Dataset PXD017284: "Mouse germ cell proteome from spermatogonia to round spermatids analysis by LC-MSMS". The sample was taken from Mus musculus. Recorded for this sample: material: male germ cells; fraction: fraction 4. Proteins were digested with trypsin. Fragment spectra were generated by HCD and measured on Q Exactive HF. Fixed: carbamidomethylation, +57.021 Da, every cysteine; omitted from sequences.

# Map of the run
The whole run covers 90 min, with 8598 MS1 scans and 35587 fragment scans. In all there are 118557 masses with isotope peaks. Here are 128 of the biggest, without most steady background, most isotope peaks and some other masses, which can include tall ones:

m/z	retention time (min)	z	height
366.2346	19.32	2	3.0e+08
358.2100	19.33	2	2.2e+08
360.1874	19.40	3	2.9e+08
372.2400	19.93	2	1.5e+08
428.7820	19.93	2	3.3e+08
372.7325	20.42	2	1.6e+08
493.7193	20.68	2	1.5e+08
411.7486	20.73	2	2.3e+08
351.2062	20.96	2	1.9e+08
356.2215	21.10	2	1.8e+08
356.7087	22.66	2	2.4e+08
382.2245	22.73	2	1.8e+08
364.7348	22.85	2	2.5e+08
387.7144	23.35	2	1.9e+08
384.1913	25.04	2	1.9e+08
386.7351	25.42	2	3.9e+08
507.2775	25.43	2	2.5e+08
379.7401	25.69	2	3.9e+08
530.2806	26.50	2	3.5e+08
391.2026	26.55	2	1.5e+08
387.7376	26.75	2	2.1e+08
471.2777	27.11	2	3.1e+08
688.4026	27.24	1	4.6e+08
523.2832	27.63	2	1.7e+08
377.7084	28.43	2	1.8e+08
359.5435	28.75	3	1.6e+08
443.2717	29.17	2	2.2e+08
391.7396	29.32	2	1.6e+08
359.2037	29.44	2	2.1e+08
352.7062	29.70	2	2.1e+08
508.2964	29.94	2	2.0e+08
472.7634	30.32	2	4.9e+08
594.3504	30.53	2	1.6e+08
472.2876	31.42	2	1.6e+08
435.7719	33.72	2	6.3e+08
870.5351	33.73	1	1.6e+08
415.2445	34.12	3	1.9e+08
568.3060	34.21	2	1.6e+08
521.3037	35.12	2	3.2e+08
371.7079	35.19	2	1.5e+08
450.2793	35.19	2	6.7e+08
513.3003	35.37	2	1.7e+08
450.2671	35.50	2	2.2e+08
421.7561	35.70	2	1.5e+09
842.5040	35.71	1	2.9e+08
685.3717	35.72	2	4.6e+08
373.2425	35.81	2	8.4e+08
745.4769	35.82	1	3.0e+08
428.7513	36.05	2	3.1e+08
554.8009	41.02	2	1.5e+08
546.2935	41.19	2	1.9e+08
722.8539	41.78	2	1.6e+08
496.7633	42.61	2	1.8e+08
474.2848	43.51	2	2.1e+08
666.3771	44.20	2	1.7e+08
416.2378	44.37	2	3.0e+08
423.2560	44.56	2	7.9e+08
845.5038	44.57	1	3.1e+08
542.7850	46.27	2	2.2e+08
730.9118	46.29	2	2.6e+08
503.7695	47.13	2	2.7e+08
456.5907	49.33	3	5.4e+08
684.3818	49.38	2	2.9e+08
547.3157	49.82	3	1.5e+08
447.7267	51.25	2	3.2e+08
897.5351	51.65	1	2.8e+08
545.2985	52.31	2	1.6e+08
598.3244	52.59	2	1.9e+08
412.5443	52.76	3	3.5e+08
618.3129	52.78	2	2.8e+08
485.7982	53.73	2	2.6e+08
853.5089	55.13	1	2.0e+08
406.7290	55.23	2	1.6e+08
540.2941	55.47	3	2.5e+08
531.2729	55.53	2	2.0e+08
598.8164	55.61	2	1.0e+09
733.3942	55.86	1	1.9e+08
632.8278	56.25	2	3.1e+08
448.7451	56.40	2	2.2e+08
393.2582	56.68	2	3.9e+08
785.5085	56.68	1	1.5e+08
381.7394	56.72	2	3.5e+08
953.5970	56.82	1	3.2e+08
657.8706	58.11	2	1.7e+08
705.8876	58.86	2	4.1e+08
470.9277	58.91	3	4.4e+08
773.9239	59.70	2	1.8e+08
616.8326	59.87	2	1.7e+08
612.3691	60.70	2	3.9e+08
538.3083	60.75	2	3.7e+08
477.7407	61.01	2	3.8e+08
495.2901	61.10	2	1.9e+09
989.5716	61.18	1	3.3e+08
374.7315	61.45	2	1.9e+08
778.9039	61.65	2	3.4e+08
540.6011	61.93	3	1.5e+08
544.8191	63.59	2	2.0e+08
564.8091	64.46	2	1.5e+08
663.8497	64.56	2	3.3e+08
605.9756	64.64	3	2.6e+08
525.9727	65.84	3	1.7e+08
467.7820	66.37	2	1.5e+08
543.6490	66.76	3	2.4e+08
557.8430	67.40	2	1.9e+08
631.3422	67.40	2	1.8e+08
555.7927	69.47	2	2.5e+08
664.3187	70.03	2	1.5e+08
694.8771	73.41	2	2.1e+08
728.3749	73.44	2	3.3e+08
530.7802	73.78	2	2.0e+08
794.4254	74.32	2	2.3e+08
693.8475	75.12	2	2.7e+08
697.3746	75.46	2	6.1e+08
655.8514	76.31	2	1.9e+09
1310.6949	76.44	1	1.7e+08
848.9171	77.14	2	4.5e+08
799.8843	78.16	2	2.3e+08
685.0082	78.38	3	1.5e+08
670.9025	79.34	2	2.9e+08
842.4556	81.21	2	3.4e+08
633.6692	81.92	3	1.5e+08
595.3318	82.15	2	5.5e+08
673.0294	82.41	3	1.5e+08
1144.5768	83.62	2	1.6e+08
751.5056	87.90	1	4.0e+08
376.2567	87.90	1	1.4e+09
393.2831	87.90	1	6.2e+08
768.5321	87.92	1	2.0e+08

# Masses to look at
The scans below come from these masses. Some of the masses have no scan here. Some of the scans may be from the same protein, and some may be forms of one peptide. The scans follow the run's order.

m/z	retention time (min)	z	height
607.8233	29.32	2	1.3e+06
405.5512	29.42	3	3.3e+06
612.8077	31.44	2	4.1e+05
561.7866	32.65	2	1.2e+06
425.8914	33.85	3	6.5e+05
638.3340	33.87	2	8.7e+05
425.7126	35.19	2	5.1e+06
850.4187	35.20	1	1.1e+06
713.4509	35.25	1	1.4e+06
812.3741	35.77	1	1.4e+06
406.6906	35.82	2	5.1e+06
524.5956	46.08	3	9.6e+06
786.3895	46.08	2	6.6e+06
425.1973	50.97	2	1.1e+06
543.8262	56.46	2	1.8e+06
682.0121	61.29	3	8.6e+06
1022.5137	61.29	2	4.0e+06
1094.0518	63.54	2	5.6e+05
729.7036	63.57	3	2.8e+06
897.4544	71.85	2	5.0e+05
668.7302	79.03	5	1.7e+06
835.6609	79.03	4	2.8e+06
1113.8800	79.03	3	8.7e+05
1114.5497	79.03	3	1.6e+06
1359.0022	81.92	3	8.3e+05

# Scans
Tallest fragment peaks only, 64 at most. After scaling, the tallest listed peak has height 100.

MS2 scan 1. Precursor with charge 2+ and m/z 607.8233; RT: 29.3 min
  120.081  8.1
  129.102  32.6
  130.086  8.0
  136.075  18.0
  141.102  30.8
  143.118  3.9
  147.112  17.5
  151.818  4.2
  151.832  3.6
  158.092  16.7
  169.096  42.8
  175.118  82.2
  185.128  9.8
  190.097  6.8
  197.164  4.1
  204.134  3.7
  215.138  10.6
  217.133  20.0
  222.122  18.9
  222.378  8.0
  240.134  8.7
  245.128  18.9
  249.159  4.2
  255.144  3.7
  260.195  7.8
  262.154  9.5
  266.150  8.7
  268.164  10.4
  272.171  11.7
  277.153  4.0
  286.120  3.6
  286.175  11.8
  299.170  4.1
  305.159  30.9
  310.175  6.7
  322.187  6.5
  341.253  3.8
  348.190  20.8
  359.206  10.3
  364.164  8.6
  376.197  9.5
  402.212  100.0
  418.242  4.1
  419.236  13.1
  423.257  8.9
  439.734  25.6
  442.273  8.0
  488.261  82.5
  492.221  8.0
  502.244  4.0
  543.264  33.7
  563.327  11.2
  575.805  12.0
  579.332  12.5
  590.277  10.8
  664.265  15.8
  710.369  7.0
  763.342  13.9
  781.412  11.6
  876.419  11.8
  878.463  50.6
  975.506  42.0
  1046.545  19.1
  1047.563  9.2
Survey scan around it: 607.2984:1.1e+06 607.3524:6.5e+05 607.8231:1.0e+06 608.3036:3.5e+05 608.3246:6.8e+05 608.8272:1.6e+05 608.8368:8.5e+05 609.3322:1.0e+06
Candidate: APAPPAMHAVPR (confident, 99%)
From: F-box and leucine-rich repeat protein 18 (Fbxl18, E9PYR1)
What each peak is: a2 (141.102), y1-NH3 (158.092), b2 (169.096), y1 (175.118), b3-H2O (222.122), b3 (240.134), y2-NH3 (255.144), PAP internal (266.150), AVP internal (268.164), y2 (272.171), y8^2+ (439.734), y4 (442.273), y9^2+ (488.261), y5 (579.332), y6 (710.369), y7 (781.412), y8 (878.463), y9 (975.506), y10 (1046.545)

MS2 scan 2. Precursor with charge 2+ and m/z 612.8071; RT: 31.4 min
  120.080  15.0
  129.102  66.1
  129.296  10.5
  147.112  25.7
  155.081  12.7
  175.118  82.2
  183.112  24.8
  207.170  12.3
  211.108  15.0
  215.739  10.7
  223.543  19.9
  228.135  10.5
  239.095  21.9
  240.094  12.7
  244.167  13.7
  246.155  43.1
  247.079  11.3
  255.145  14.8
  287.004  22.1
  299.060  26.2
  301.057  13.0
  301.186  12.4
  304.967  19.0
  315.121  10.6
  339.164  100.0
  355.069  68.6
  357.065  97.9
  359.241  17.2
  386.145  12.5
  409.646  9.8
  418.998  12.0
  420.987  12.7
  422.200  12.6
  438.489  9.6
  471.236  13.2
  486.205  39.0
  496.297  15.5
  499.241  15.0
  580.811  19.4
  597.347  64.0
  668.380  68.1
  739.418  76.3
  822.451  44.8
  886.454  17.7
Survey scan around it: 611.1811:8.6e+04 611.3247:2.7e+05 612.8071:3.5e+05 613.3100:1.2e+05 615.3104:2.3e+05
Candidate: (pyro)-QVQM(ox)AATHIAR (confident, 99%)
From: Transcription initiation factor IIB (Gtf2b, P62915)
What each peak is: y1 (175.118), a2 (183.112), b2 (211.108), VQ internal (228.135), y2 (246.155), b3 (339.164), y3 (359.241), b4-CH4SO (422.200), b4 (486.205), y4 (496.297), y9-NH3^2+ (499.241), prec-CH4SO^2+ (580.811), y5 (597.347), y6 (668.380), y7 (739.418), y8-CH4SO (822.451), y8 (886.454)

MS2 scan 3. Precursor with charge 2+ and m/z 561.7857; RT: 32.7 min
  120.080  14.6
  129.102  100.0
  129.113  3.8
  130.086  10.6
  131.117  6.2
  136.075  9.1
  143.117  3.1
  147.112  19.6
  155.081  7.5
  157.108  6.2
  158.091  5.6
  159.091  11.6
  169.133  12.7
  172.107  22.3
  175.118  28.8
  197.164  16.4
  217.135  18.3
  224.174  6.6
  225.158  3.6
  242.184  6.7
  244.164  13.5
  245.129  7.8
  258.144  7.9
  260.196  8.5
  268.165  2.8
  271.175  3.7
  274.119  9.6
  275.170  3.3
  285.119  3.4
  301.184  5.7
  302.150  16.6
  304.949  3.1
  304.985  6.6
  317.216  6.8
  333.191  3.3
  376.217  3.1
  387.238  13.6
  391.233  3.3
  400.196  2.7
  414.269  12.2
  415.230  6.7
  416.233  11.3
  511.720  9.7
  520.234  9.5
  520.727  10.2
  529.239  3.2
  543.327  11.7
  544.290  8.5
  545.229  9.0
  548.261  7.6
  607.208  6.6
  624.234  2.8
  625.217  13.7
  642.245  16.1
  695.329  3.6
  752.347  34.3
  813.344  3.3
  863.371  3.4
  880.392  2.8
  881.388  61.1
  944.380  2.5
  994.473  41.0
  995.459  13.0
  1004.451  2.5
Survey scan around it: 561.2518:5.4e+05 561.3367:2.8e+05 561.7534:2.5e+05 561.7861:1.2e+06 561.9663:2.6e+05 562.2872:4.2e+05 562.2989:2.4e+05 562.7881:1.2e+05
Candidate: KLEGFMNQR (confident, 99%)
From: DNA repair and recombination protein RAD54-like (Rad54l, P70270)
What each peak is: Imm-F (120.080), Imm-R (129.113), y1-H2O (157.108), y1-NH3 (158.091), y1 (175.118), b2-H2O (224.174), b2-NH3 (225.158), b2 (242.184), y3-NH3 (400.196), y4 (548.261), y5 (695.329), y6 (752.347), y7-H2O (863.371), y7 (881.388), y8 (994.473)

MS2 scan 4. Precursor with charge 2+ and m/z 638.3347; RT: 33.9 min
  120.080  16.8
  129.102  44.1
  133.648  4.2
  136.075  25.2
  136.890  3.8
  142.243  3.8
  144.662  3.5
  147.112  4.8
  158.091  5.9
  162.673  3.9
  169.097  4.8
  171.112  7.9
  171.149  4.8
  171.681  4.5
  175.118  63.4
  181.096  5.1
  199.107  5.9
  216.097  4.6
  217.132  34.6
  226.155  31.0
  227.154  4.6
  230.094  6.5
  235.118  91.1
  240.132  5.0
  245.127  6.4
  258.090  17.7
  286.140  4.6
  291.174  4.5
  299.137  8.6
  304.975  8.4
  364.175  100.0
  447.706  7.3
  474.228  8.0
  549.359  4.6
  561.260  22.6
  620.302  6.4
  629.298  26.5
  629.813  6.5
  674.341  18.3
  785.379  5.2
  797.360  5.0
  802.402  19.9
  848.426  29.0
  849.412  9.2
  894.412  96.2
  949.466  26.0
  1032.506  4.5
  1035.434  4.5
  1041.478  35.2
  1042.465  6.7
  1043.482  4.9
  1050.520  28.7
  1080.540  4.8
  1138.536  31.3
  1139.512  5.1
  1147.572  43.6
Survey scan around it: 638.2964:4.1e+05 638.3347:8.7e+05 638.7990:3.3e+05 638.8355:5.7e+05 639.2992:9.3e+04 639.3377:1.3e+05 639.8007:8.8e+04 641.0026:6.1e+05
Candidate: KPTFQLSSPDR (confident, 99%)
From: Deoxynucleotidyltransferase terminal-interacting protein 2 (Dnttip2, Q8R2M2)
What each peak is: Imm-F (120.080), y1-NH3 (158.091), y1 (175.118), b2 (226.155), y4 (474.228), y5 (561.260), y6 (674.341), y7-NH3 (785.379), y7 (802.402), y8 (949.466), y9-H2O (1032.506), y9 (1050.520), y10 (1147.572)

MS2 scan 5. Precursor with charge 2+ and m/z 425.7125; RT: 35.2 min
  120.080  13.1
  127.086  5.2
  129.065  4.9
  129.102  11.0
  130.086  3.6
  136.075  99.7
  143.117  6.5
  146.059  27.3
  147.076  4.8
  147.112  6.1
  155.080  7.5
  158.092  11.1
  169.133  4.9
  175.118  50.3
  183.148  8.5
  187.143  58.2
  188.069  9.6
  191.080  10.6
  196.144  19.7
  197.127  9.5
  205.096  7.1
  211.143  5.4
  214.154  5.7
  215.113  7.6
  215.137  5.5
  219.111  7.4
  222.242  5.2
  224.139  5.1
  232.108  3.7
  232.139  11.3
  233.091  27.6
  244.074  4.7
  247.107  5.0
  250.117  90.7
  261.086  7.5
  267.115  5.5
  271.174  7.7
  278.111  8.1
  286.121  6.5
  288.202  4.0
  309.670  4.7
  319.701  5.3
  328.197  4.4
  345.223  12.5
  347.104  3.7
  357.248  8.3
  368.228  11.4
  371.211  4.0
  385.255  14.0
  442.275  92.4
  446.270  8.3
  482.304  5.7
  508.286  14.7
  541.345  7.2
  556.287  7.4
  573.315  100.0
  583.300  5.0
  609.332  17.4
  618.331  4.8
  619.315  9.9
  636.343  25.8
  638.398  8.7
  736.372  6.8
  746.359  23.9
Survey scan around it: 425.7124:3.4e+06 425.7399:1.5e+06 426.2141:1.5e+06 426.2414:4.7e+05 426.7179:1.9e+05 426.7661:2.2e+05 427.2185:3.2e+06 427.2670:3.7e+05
Candidate: NYMGPLR (confident, 99%)
From: Guanine nucleotide exchange factor VAV2 (Vav2, Q60992)
What each peak is: GP-CO internal (127.086), Imm-Y (136.075), GP internal (155.080), y1-NH3 (158.092), y1 (175.118), PL-CO internal (183.148), PL internal (211.143), a2 (250.117), b2-NH3 (261.086), y2-NH3 (271.174), b2 (278.111), MGP internal (286.121), y2 (288.202), y3-NH3 (368.228), y3 (385.255), y4 (442.275), y5-NH3 (556.287), y5 (573.315), y6 (736.372)

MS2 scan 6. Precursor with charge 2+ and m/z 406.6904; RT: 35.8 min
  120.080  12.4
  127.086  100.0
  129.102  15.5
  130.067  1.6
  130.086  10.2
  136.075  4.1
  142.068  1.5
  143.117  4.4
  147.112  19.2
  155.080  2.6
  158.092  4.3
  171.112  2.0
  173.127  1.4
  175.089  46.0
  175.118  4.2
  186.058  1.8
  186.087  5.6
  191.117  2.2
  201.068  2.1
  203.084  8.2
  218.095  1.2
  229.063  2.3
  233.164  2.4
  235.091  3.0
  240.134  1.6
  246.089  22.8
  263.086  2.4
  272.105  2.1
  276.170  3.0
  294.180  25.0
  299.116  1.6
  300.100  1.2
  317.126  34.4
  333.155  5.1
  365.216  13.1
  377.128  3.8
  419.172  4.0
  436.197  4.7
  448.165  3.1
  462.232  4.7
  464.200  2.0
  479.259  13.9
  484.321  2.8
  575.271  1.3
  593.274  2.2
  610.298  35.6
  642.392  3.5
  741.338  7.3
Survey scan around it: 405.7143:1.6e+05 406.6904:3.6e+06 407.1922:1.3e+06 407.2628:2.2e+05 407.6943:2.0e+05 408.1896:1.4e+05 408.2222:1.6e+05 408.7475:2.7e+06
Candidate: AMMNAFK (confident, 99%)
From: Transcription initiation factor IIB (Gtf2b, P62915)
What each peak is: Imm-F (120.080), y1-H2O (129.102), y1-NH3 (130.086), y1 (147.112), NA-CO internal (158.092), a2 (175.089), NA internal (186.087), b2 (203.084), MN-CO internal (218.095), MM-CO internal (235.091), y4^2+ (240.134), MN internal (246.089), MM internal (263.086), y2-H2O (276.170), y2 (294.180), MNA internal (317.126), NAF internal (333.155), y3 (365.216), MMN internal (377.128), b4 (448.165), y4-NH3 (462.232), y4 (479.259), y5-NH3 (593.274), y5 (610.298), y6 (741.338)

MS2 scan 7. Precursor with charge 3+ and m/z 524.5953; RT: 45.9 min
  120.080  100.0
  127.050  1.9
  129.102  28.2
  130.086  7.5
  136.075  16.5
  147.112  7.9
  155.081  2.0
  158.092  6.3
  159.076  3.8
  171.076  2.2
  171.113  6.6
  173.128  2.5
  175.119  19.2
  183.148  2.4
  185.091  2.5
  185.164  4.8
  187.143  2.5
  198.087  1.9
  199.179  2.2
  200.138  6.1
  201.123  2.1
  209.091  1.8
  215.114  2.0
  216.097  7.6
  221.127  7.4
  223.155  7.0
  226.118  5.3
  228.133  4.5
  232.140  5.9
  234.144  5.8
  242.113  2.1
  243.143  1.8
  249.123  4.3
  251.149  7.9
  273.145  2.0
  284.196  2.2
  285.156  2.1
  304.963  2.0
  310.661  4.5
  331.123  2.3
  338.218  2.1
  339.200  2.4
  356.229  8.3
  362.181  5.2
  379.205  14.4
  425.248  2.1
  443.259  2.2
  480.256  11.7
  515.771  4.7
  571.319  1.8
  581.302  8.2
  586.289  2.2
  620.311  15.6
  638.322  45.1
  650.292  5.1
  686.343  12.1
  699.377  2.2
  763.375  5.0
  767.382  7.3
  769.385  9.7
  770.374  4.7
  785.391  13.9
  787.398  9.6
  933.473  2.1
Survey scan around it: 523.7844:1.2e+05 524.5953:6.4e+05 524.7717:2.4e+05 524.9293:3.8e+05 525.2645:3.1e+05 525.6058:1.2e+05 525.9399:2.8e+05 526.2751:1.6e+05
Candidate: KNISQDTFGTTFGR (confident, 99%)
From: Ribosome production factor 2 homolog (Rpf2, Q9JJ80)
What each peak is: Imm-F (120.080), y1-NH3 (158.092), GT internal (159.076), IS-CO internal (173.128), y1 (175.119), SQ-H2O internal (198.087), NI-CO internal (200.138), IS internal (201.123), y2-NH3 (215.114), SQ internal (216.097), TF-CO internal (221.127), b2-NH3 (226.118), NI internal (228.133), y2 (232.140), b2 (243.143), TF internal (249.123), y6-H2O^2+ (310.661), SQD internal (331.123), b3-H2O (338.218), b3-NH3 (339.200), b3 (356.229), y3-NH3 (362.181), y3 (379.205), b4-H2O (425.248), b4 (443.259), y4 (480.256), b5 (571.319), y5 (581.302), y6-H2O (620.311), y6 (638.322), b6 (686.343), y7-H2O (767.382), b7-H2O (769.385), b7-NH3 (770.374), y7 (785.391), b7 (787.398)
Another precursor seems to contribute: IGLINDM(ox)VR, 2+, precursor 523.78. Ions: b2 (171.113), b3 (284.196), y5 (650.292), y6 (763.375), y8 (933.473)

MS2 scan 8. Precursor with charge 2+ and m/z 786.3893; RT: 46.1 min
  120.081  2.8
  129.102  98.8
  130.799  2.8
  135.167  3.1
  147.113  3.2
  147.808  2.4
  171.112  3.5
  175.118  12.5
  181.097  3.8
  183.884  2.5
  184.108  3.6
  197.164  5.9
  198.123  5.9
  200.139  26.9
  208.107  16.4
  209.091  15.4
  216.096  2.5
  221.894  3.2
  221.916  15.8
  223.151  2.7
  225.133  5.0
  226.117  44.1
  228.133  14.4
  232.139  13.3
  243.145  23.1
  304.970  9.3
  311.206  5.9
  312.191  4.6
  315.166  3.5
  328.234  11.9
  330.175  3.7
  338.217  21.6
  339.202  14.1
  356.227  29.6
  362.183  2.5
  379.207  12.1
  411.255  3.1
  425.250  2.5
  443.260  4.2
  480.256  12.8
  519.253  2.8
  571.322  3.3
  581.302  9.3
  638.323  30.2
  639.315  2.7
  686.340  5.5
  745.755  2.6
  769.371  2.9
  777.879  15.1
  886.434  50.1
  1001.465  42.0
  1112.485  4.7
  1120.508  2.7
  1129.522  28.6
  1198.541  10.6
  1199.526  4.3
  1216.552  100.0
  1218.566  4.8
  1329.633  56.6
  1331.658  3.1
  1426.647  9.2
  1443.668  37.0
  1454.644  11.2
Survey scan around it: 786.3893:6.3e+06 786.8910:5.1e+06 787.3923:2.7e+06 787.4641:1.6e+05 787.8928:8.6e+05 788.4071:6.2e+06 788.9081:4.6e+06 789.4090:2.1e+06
Same neutral mass as scan 7, at another charge and at about the same time. The peaks in common include that scan's b5, b6, y1, y2, y3, y4, y5 and y6.
Candidate: KNISQDTFGTTFGR (confident, 99%)
From: Ribosome production factor 2 homolog (Rpf2, Q9JJ80)
What each peak is: Imm-F (120.081), y1 (175.118), NI-CO internal (200.139), SQ internal (216.096), b2-H2O (225.133), b2-NH3 (226.117), NI internal (228.133), y2 (232.139), b2 (243.145), NIS internal (315.166), a3 (328.234), b3-H2O (338.217), b3-NH3 (339.202), b3 (356.227), y3-NH3 (362.183), y3 (379.207), b4-H2O (425.250), b4 (443.260), y4 (480.256), b5 (571.322), y5 (581.302), y6 (638.323), b6 (686.340), b7-H2O (769.371), prec-NH3^2+ (777.879), y8 (886.434), y9 (1001.465), y10-NH3 (1112.485), y10 (1129.522), y11-H2O (1198.541), y11-NH3 (1199.526), y11 (1216.552), y12 (1329.633), y13-NH3 (1426.647), y13 (1443.668)

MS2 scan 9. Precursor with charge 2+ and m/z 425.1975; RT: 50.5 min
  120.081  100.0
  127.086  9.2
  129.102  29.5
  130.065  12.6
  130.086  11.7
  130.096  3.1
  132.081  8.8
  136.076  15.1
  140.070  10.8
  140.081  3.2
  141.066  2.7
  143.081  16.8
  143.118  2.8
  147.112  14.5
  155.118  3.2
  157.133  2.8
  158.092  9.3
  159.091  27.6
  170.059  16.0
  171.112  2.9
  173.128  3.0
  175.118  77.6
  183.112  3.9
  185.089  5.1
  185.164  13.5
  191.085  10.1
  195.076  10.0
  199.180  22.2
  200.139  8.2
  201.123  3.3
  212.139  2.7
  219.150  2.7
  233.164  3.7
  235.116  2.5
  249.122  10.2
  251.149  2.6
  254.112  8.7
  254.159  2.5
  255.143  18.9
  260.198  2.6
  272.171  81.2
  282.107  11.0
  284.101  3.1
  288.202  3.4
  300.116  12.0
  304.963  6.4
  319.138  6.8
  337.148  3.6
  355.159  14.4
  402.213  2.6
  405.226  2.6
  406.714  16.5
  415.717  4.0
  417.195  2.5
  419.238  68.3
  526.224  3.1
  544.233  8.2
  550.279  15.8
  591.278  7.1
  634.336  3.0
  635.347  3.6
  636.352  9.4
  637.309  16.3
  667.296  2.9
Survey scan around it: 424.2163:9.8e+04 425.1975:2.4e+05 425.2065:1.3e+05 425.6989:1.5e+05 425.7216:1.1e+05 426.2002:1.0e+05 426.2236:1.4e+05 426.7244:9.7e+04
Candidate: (pyro)-QTSMFPR (confident, 99%)
From: Aspartate--tRNA ligase, cytoplasmic (Dars1, Q922B2)
What each peak is: Imm-F (120.081), y1-NH3 (158.092), y1 (175.118), a2 (185.089), b2-H2O (195.076), y2-H2O (254.159), y2-NH3 (255.143), y2 (272.171), b3-H2O (282.107), b3 (300.116), y3-NH3 (402.213), y3 (419.238), y4 (550.279), y5 (637.309)

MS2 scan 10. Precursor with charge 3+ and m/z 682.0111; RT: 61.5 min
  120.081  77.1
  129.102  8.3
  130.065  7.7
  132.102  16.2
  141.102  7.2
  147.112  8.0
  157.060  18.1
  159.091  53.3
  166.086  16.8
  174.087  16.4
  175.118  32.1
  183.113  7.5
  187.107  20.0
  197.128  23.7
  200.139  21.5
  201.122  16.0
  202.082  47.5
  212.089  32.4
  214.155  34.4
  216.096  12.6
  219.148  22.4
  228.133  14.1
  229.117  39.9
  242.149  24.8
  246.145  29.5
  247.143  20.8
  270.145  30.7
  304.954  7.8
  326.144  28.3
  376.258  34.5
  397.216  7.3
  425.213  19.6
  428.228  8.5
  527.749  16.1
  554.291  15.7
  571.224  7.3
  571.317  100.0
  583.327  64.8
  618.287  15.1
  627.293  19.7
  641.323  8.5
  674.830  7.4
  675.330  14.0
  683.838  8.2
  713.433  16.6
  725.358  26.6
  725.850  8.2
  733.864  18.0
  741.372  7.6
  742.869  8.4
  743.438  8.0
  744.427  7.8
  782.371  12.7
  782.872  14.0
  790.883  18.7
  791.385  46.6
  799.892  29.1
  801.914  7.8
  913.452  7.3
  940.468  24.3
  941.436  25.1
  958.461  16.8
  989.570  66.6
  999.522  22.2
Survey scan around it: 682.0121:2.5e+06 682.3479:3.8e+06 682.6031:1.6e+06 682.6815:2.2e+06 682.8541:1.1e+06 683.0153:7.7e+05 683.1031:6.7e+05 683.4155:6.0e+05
Candidate: QLWQQHHPQSITNLSNL (probable, 90%)
From: Protein strawberry notch homolog 1 (Sbno1, Q689Z5)
What each peak is: y1 (132.102), Imm-W (159.091), a2 (214.155), y2-H2O (228.133), y2-NH3 (229.117), b2 (242.149), y2 (246.145), b3 (428.228), b10-NH3^2+ (627.293), PQSITN internal (641.323), b11-NH3^2+ (683.838), b12-H2O^2+ (733.864), b12^2+ (742.869), b13-H2O^2+ (790.883), b13-NH3^2+ (791.385), b13^2+ (799.892), b7-NH3 (941.436), b7 (958.461)

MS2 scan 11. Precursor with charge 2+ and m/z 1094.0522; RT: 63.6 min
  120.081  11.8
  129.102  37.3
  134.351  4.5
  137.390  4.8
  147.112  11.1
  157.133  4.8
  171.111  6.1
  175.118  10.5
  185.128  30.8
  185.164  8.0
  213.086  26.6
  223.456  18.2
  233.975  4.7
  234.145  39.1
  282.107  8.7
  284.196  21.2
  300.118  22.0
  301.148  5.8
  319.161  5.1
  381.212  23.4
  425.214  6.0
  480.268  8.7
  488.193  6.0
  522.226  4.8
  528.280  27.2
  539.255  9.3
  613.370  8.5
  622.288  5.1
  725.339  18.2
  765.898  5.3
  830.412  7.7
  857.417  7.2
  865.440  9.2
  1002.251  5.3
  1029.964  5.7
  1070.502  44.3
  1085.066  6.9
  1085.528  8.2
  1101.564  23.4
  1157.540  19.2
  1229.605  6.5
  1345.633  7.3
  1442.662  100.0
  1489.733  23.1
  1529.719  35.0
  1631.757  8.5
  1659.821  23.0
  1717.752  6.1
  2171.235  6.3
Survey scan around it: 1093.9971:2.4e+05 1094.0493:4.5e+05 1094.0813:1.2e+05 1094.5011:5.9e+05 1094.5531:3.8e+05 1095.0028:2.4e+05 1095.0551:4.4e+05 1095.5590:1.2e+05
Candidate: KNITRPFEDQTSLEFFSK (probable, 90%)
From: Ribosome production factor 2 homolog (Rpf2, Q9JJ80)
What each peak is: Imm-F (120.081), y1-H2O (129.102), y1 (147.112), y2 (234.145), y3 (381.212), y4 (528.280), b5 (613.370), b13^2+ (765.898), b14^2+ (830.412), y14-NH3^2+ (857.417), prec-H2O^2+ (1085.066), prec-NH3^2+ (1085.528), b9 (1101.564), b10 (1229.605), b14 (1659.821)

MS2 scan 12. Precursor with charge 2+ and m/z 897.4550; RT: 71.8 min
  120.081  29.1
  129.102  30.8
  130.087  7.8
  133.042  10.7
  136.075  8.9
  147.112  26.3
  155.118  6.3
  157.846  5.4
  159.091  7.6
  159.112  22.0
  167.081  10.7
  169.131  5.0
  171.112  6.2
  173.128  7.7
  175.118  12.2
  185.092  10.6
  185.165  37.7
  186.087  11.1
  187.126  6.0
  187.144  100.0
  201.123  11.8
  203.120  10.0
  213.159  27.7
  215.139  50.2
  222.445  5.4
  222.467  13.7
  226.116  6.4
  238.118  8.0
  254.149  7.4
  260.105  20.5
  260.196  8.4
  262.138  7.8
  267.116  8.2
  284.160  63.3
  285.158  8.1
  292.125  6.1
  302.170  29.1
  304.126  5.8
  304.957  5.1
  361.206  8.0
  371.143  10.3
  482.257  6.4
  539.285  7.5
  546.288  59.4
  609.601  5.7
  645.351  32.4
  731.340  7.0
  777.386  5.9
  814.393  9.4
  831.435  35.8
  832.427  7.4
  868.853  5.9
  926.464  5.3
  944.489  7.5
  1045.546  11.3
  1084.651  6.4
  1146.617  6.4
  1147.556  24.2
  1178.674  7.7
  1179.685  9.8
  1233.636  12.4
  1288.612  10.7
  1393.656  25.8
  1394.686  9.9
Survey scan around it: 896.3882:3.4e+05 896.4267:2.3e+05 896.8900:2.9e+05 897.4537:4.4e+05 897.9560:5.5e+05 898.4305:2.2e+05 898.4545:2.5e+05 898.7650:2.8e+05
Candidate: TLSVCSTTLWVGQVDK (confident, 99%)
From: SR-related and CTD-associated factor 8 (Scaf8, Q6DID3)
What each peak is: y1-H2O (129.102), y1-NH3 (130.087), Imm-C(cam) (133.042), y1 (147.112), Imm-W (159.091), LS-CO internal (173.128), GQ internal (186.087), a2 (187.144), LS internal (201.123), b2 (215.139), VC internal (260.105), y2 (262.138), b3-H2O (284.160), b3 (302.170), y3 (361.206), y5 (546.288), y6 (645.351), b7-H2O (731.340), y7 (831.435), y10 (1146.617), y11 (1233.636), y12 (1393.656)

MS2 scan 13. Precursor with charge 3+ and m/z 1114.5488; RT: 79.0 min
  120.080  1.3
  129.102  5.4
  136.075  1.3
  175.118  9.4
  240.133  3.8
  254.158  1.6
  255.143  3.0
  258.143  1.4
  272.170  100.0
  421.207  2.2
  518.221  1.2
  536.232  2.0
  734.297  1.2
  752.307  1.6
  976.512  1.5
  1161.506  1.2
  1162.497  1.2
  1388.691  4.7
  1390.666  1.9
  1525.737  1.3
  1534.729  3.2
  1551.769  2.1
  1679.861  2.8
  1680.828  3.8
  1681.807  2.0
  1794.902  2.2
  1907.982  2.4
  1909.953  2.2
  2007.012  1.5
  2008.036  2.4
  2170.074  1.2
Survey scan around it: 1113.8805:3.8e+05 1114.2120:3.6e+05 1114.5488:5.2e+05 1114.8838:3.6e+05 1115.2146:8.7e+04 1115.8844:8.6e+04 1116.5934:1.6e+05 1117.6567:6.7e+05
Candidate: EKYDTDFYVLDKYPLAVRPFYTMPDPR selected as M+2 (probable, 90%)
From: Aspartate--tRNA ligase, cytoplasmic (Dars1, Q922B2)
What each peak is: Imm-F (120.080), Imm-Y (136.075), y1 (175.118), b2-H2O (240.133), y2-H2O (254.158), y2-NH3 (255.143), b2 (258.143), y2 (272.170), b3 (421.207), b4-H2O (518.221), b4 (536.232), b6-H2O (734.297), b6 (752.307), b9 (1161.506), b25-H2O^2+ (1525.737), b25^2+ (1534.729)

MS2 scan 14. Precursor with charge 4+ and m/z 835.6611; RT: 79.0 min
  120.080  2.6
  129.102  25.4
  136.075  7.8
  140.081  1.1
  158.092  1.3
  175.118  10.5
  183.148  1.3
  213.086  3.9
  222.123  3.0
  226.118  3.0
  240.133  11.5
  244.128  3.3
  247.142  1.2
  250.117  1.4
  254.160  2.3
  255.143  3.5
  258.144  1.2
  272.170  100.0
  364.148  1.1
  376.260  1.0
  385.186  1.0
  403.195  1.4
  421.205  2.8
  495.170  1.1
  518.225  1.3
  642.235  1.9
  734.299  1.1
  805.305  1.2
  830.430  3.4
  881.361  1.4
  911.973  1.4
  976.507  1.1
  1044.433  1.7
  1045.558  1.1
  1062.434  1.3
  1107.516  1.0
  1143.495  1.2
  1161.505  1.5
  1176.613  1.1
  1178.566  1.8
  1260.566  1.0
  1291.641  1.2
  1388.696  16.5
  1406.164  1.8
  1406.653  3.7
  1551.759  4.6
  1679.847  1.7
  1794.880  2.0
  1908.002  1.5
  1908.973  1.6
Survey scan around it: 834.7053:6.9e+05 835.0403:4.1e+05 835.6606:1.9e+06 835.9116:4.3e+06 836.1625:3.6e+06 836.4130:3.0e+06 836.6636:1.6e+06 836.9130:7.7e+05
Candidate: EKYDTDFYVLDKYPLAVRPFYTMPDPR (probable, 90%)
From: Aspartate--tRNA ligase, cytoplasmic (Dars1, Q922B2)
What each peak is: Imm-F (120.080), Imm-Y (136.075), y1-NH3 (158.092), y1 (175.118), PD internal (213.086), b2-H2O (240.133), DK internal (244.128), y2-H2O (254.160), y2-NH3 (255.143), b2 (258.144), y2 (272.170), TDF internal (364.148), b3-H2O (403.195), b3 (421.205), YDTD internal (495.170), b4-H2O (518.225), b6-H2O (734.299), y14^2+ (830.430), b7-H2O (881.361), y15^2+ (911.973), b8-H2O (1044.433), b8 (1062.434), b9-H2O (1143.495), b9 (1161.505)

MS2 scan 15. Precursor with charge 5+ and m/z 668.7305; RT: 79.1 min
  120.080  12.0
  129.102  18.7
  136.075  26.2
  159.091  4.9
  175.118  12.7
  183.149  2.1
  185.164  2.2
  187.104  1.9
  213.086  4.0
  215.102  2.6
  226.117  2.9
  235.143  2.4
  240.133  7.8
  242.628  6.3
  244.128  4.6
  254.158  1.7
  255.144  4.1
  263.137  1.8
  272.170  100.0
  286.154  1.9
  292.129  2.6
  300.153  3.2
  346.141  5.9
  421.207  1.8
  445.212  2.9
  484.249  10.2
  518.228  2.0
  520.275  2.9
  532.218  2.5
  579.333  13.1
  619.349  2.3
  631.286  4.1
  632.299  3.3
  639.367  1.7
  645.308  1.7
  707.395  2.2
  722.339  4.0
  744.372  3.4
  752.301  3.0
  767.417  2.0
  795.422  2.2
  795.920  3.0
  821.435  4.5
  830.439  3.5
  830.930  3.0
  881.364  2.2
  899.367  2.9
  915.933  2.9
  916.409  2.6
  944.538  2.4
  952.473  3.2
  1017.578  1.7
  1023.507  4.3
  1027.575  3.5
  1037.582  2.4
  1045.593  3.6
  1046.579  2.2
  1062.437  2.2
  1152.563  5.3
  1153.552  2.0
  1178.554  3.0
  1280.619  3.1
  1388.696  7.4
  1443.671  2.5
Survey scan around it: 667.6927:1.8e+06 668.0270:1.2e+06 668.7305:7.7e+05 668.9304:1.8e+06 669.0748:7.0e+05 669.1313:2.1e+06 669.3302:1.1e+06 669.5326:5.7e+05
Same neutral mass as scan 14, in a different charge state and at about the same time. Recurring here: scan 14's b3, b8, y1, y2 and y14^2+.
Candidate: EKYDTDFYVLDKYPLAVRPFYTMPDPR (probable, 90%)
From: Aspartate--tRNA ligase, cytoplasmic (Dars1, Q922B2)
What each peak is: Imm-F (120.080), Imm-Y (136.075), y1 (175.118), PD internal (213.086), YV-CO internal (235.143), b2-H2O (240.133), y4^2+ (242.628), DK internal (244.128), y2-NH3 (255.144), YV internal (263.137), y2 (272.170), b3 (421.207), y4 (484.249), b4-H2O (518.228), LDKY internal (520.275), b6 (752.301), y14-H2O^2+ (821.435), y14^2+ (830.439), b7-H2O (881.364), b7 (899.367), b8 (1062.437)

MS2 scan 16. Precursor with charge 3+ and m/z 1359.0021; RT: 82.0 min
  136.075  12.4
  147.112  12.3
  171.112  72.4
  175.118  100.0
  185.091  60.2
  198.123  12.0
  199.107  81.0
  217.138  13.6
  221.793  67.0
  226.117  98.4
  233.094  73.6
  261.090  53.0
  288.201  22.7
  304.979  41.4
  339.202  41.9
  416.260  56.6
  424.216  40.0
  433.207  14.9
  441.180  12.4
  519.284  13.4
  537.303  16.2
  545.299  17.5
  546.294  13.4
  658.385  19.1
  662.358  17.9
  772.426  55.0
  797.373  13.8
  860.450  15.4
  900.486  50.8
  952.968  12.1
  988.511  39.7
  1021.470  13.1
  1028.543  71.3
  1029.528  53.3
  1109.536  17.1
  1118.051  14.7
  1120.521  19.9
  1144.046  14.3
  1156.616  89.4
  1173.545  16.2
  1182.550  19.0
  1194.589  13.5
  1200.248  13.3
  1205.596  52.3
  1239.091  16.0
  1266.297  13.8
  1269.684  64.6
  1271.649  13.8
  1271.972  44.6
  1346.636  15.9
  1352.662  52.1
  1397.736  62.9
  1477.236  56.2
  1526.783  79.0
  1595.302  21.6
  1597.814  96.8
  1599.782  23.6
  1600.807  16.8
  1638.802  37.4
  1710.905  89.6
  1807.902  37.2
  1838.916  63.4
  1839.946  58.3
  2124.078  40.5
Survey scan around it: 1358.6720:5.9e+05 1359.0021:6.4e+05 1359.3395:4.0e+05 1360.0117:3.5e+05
Candidate: EMPTPQLSHVSESVNNSIFHQIAEQLQQQNLEQLR selected as M+2 (confident, 99%)
From: SR-related and CTD-associated factor 8 (Scaf8, Q6DID3)
What each peak is: PT-CO internal (171.112), y1 (175.118), PQ-CO internal (198.123), PT internal (199.107), PQ internal (226.117), a2 (233.094), b2 (261.090), y2 (288.201), PQL internal (339.202), y3 (416.260), PTPQ internal (424.216), b4-H2O (441.180), PTPQL internal (537.303), y4 (545.299), y5 (658.385), PQLSHV internal (662.358), y6 (772.426), b7 (797.373), y7 (900.486), y16^2+ (988.511), b9 (1021.470), y8 (1028.543), y9 (1156.616), b21-NH3^2+ (1173.545), y10 (1269.684), y33^3+ (1271.649), prec-NH3^3+ (1352.662), y11 (1397.736), y25^2+ (1477.236), y12 (1526.783), y27^2+ (1595.302), y13 (1597.814), y28^2+ (1638.802), y14 (1710.905), y31^2+ (1807.902)

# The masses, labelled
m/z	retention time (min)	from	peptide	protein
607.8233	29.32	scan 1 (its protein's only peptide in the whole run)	APAPPAMHAVPR	Fbxl18 (rests on one peptide)
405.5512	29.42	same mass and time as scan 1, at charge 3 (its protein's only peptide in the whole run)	APAPPAMHAVPR	Fbxl18 (rests on one peptide)
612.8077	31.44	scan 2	(pyro)-QVQM(ox)AATHIAR	Gtf2b
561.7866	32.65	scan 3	KLEGFMNQR	Rad54l
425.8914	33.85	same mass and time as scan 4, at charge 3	KPTFQLSSPDR	Dnttip2
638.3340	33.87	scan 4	KPTFQLSSPDR	Dnttip2
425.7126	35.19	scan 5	NYMGPLR	Vav2
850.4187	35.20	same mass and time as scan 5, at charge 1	NYMGPLR	Vav2
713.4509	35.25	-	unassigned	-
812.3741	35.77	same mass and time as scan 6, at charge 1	AMMNAFK	Gtf2b
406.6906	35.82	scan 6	AMMNAFK	Gtf2b
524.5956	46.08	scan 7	KNISQDTFGTTFGR	Rpf2
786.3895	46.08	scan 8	KNISQDTFGTTFGR	Rpf2
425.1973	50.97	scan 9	(pyro)-QTSMFPR	Dars1
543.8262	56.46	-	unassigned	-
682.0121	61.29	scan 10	QLWQQHHPQSITNLSNL	Sbno1
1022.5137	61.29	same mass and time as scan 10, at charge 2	QLWQQHHPQSITNLSNL	Sbno1
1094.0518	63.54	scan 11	KNITRPFEDQTSLEFFSK	Rpf2
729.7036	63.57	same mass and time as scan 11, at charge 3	KNITRPFEDQTSLEFFSK	Rpf2
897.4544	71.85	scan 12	TLSVCSTTLWVGQVDK	Scaf8
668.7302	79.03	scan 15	EKYDTDFYVLDKYPLAVRPFYTMPDPR	Dars1
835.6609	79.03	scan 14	EKYDTDFYVLDKYPLAVRPFYTMPDPR	Dars1
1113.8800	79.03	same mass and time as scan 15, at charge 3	EKYDTDFYVLDKYPLAVRPFYTMPDPR	Dars1
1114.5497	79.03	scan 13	EKYDTDFYVLDKYPLAVRPFYTMPDPR selected as M+2	Dars1
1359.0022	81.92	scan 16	EMPTPQLSHVSESVNNSIFHQIAEQLQQQNLEQLR selected as M+2	Scaf8

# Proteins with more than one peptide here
- Scans 2 and 6: 2 peptides of Transcription initiation factor IIB (Gtf2b, P62915). These scans cover residues 113-119 and 227-237 of its 316 residues.
- Scans 7, 8 and 11: 2 peptides of Ribosome production factor 2 homolog (Rpf2, Q9JJ80). These scans cover residues 66-83 and 252-265 of its 306 residues.
- Scans 9, 13, 14 and 15: 2 peptides of Aspartate--tRNA ligase, cytoplasmic (Dars1, Q922B2). These scans cover residues 382-408 and 488-494 of its 501 residues.
- Scans 12 and 16: 2 peptides of SR-related and CTD-associated factor 8 (Scaf8, Q6DID3). These scans cover residues 282-316 and 471-486 of its 1268 residues.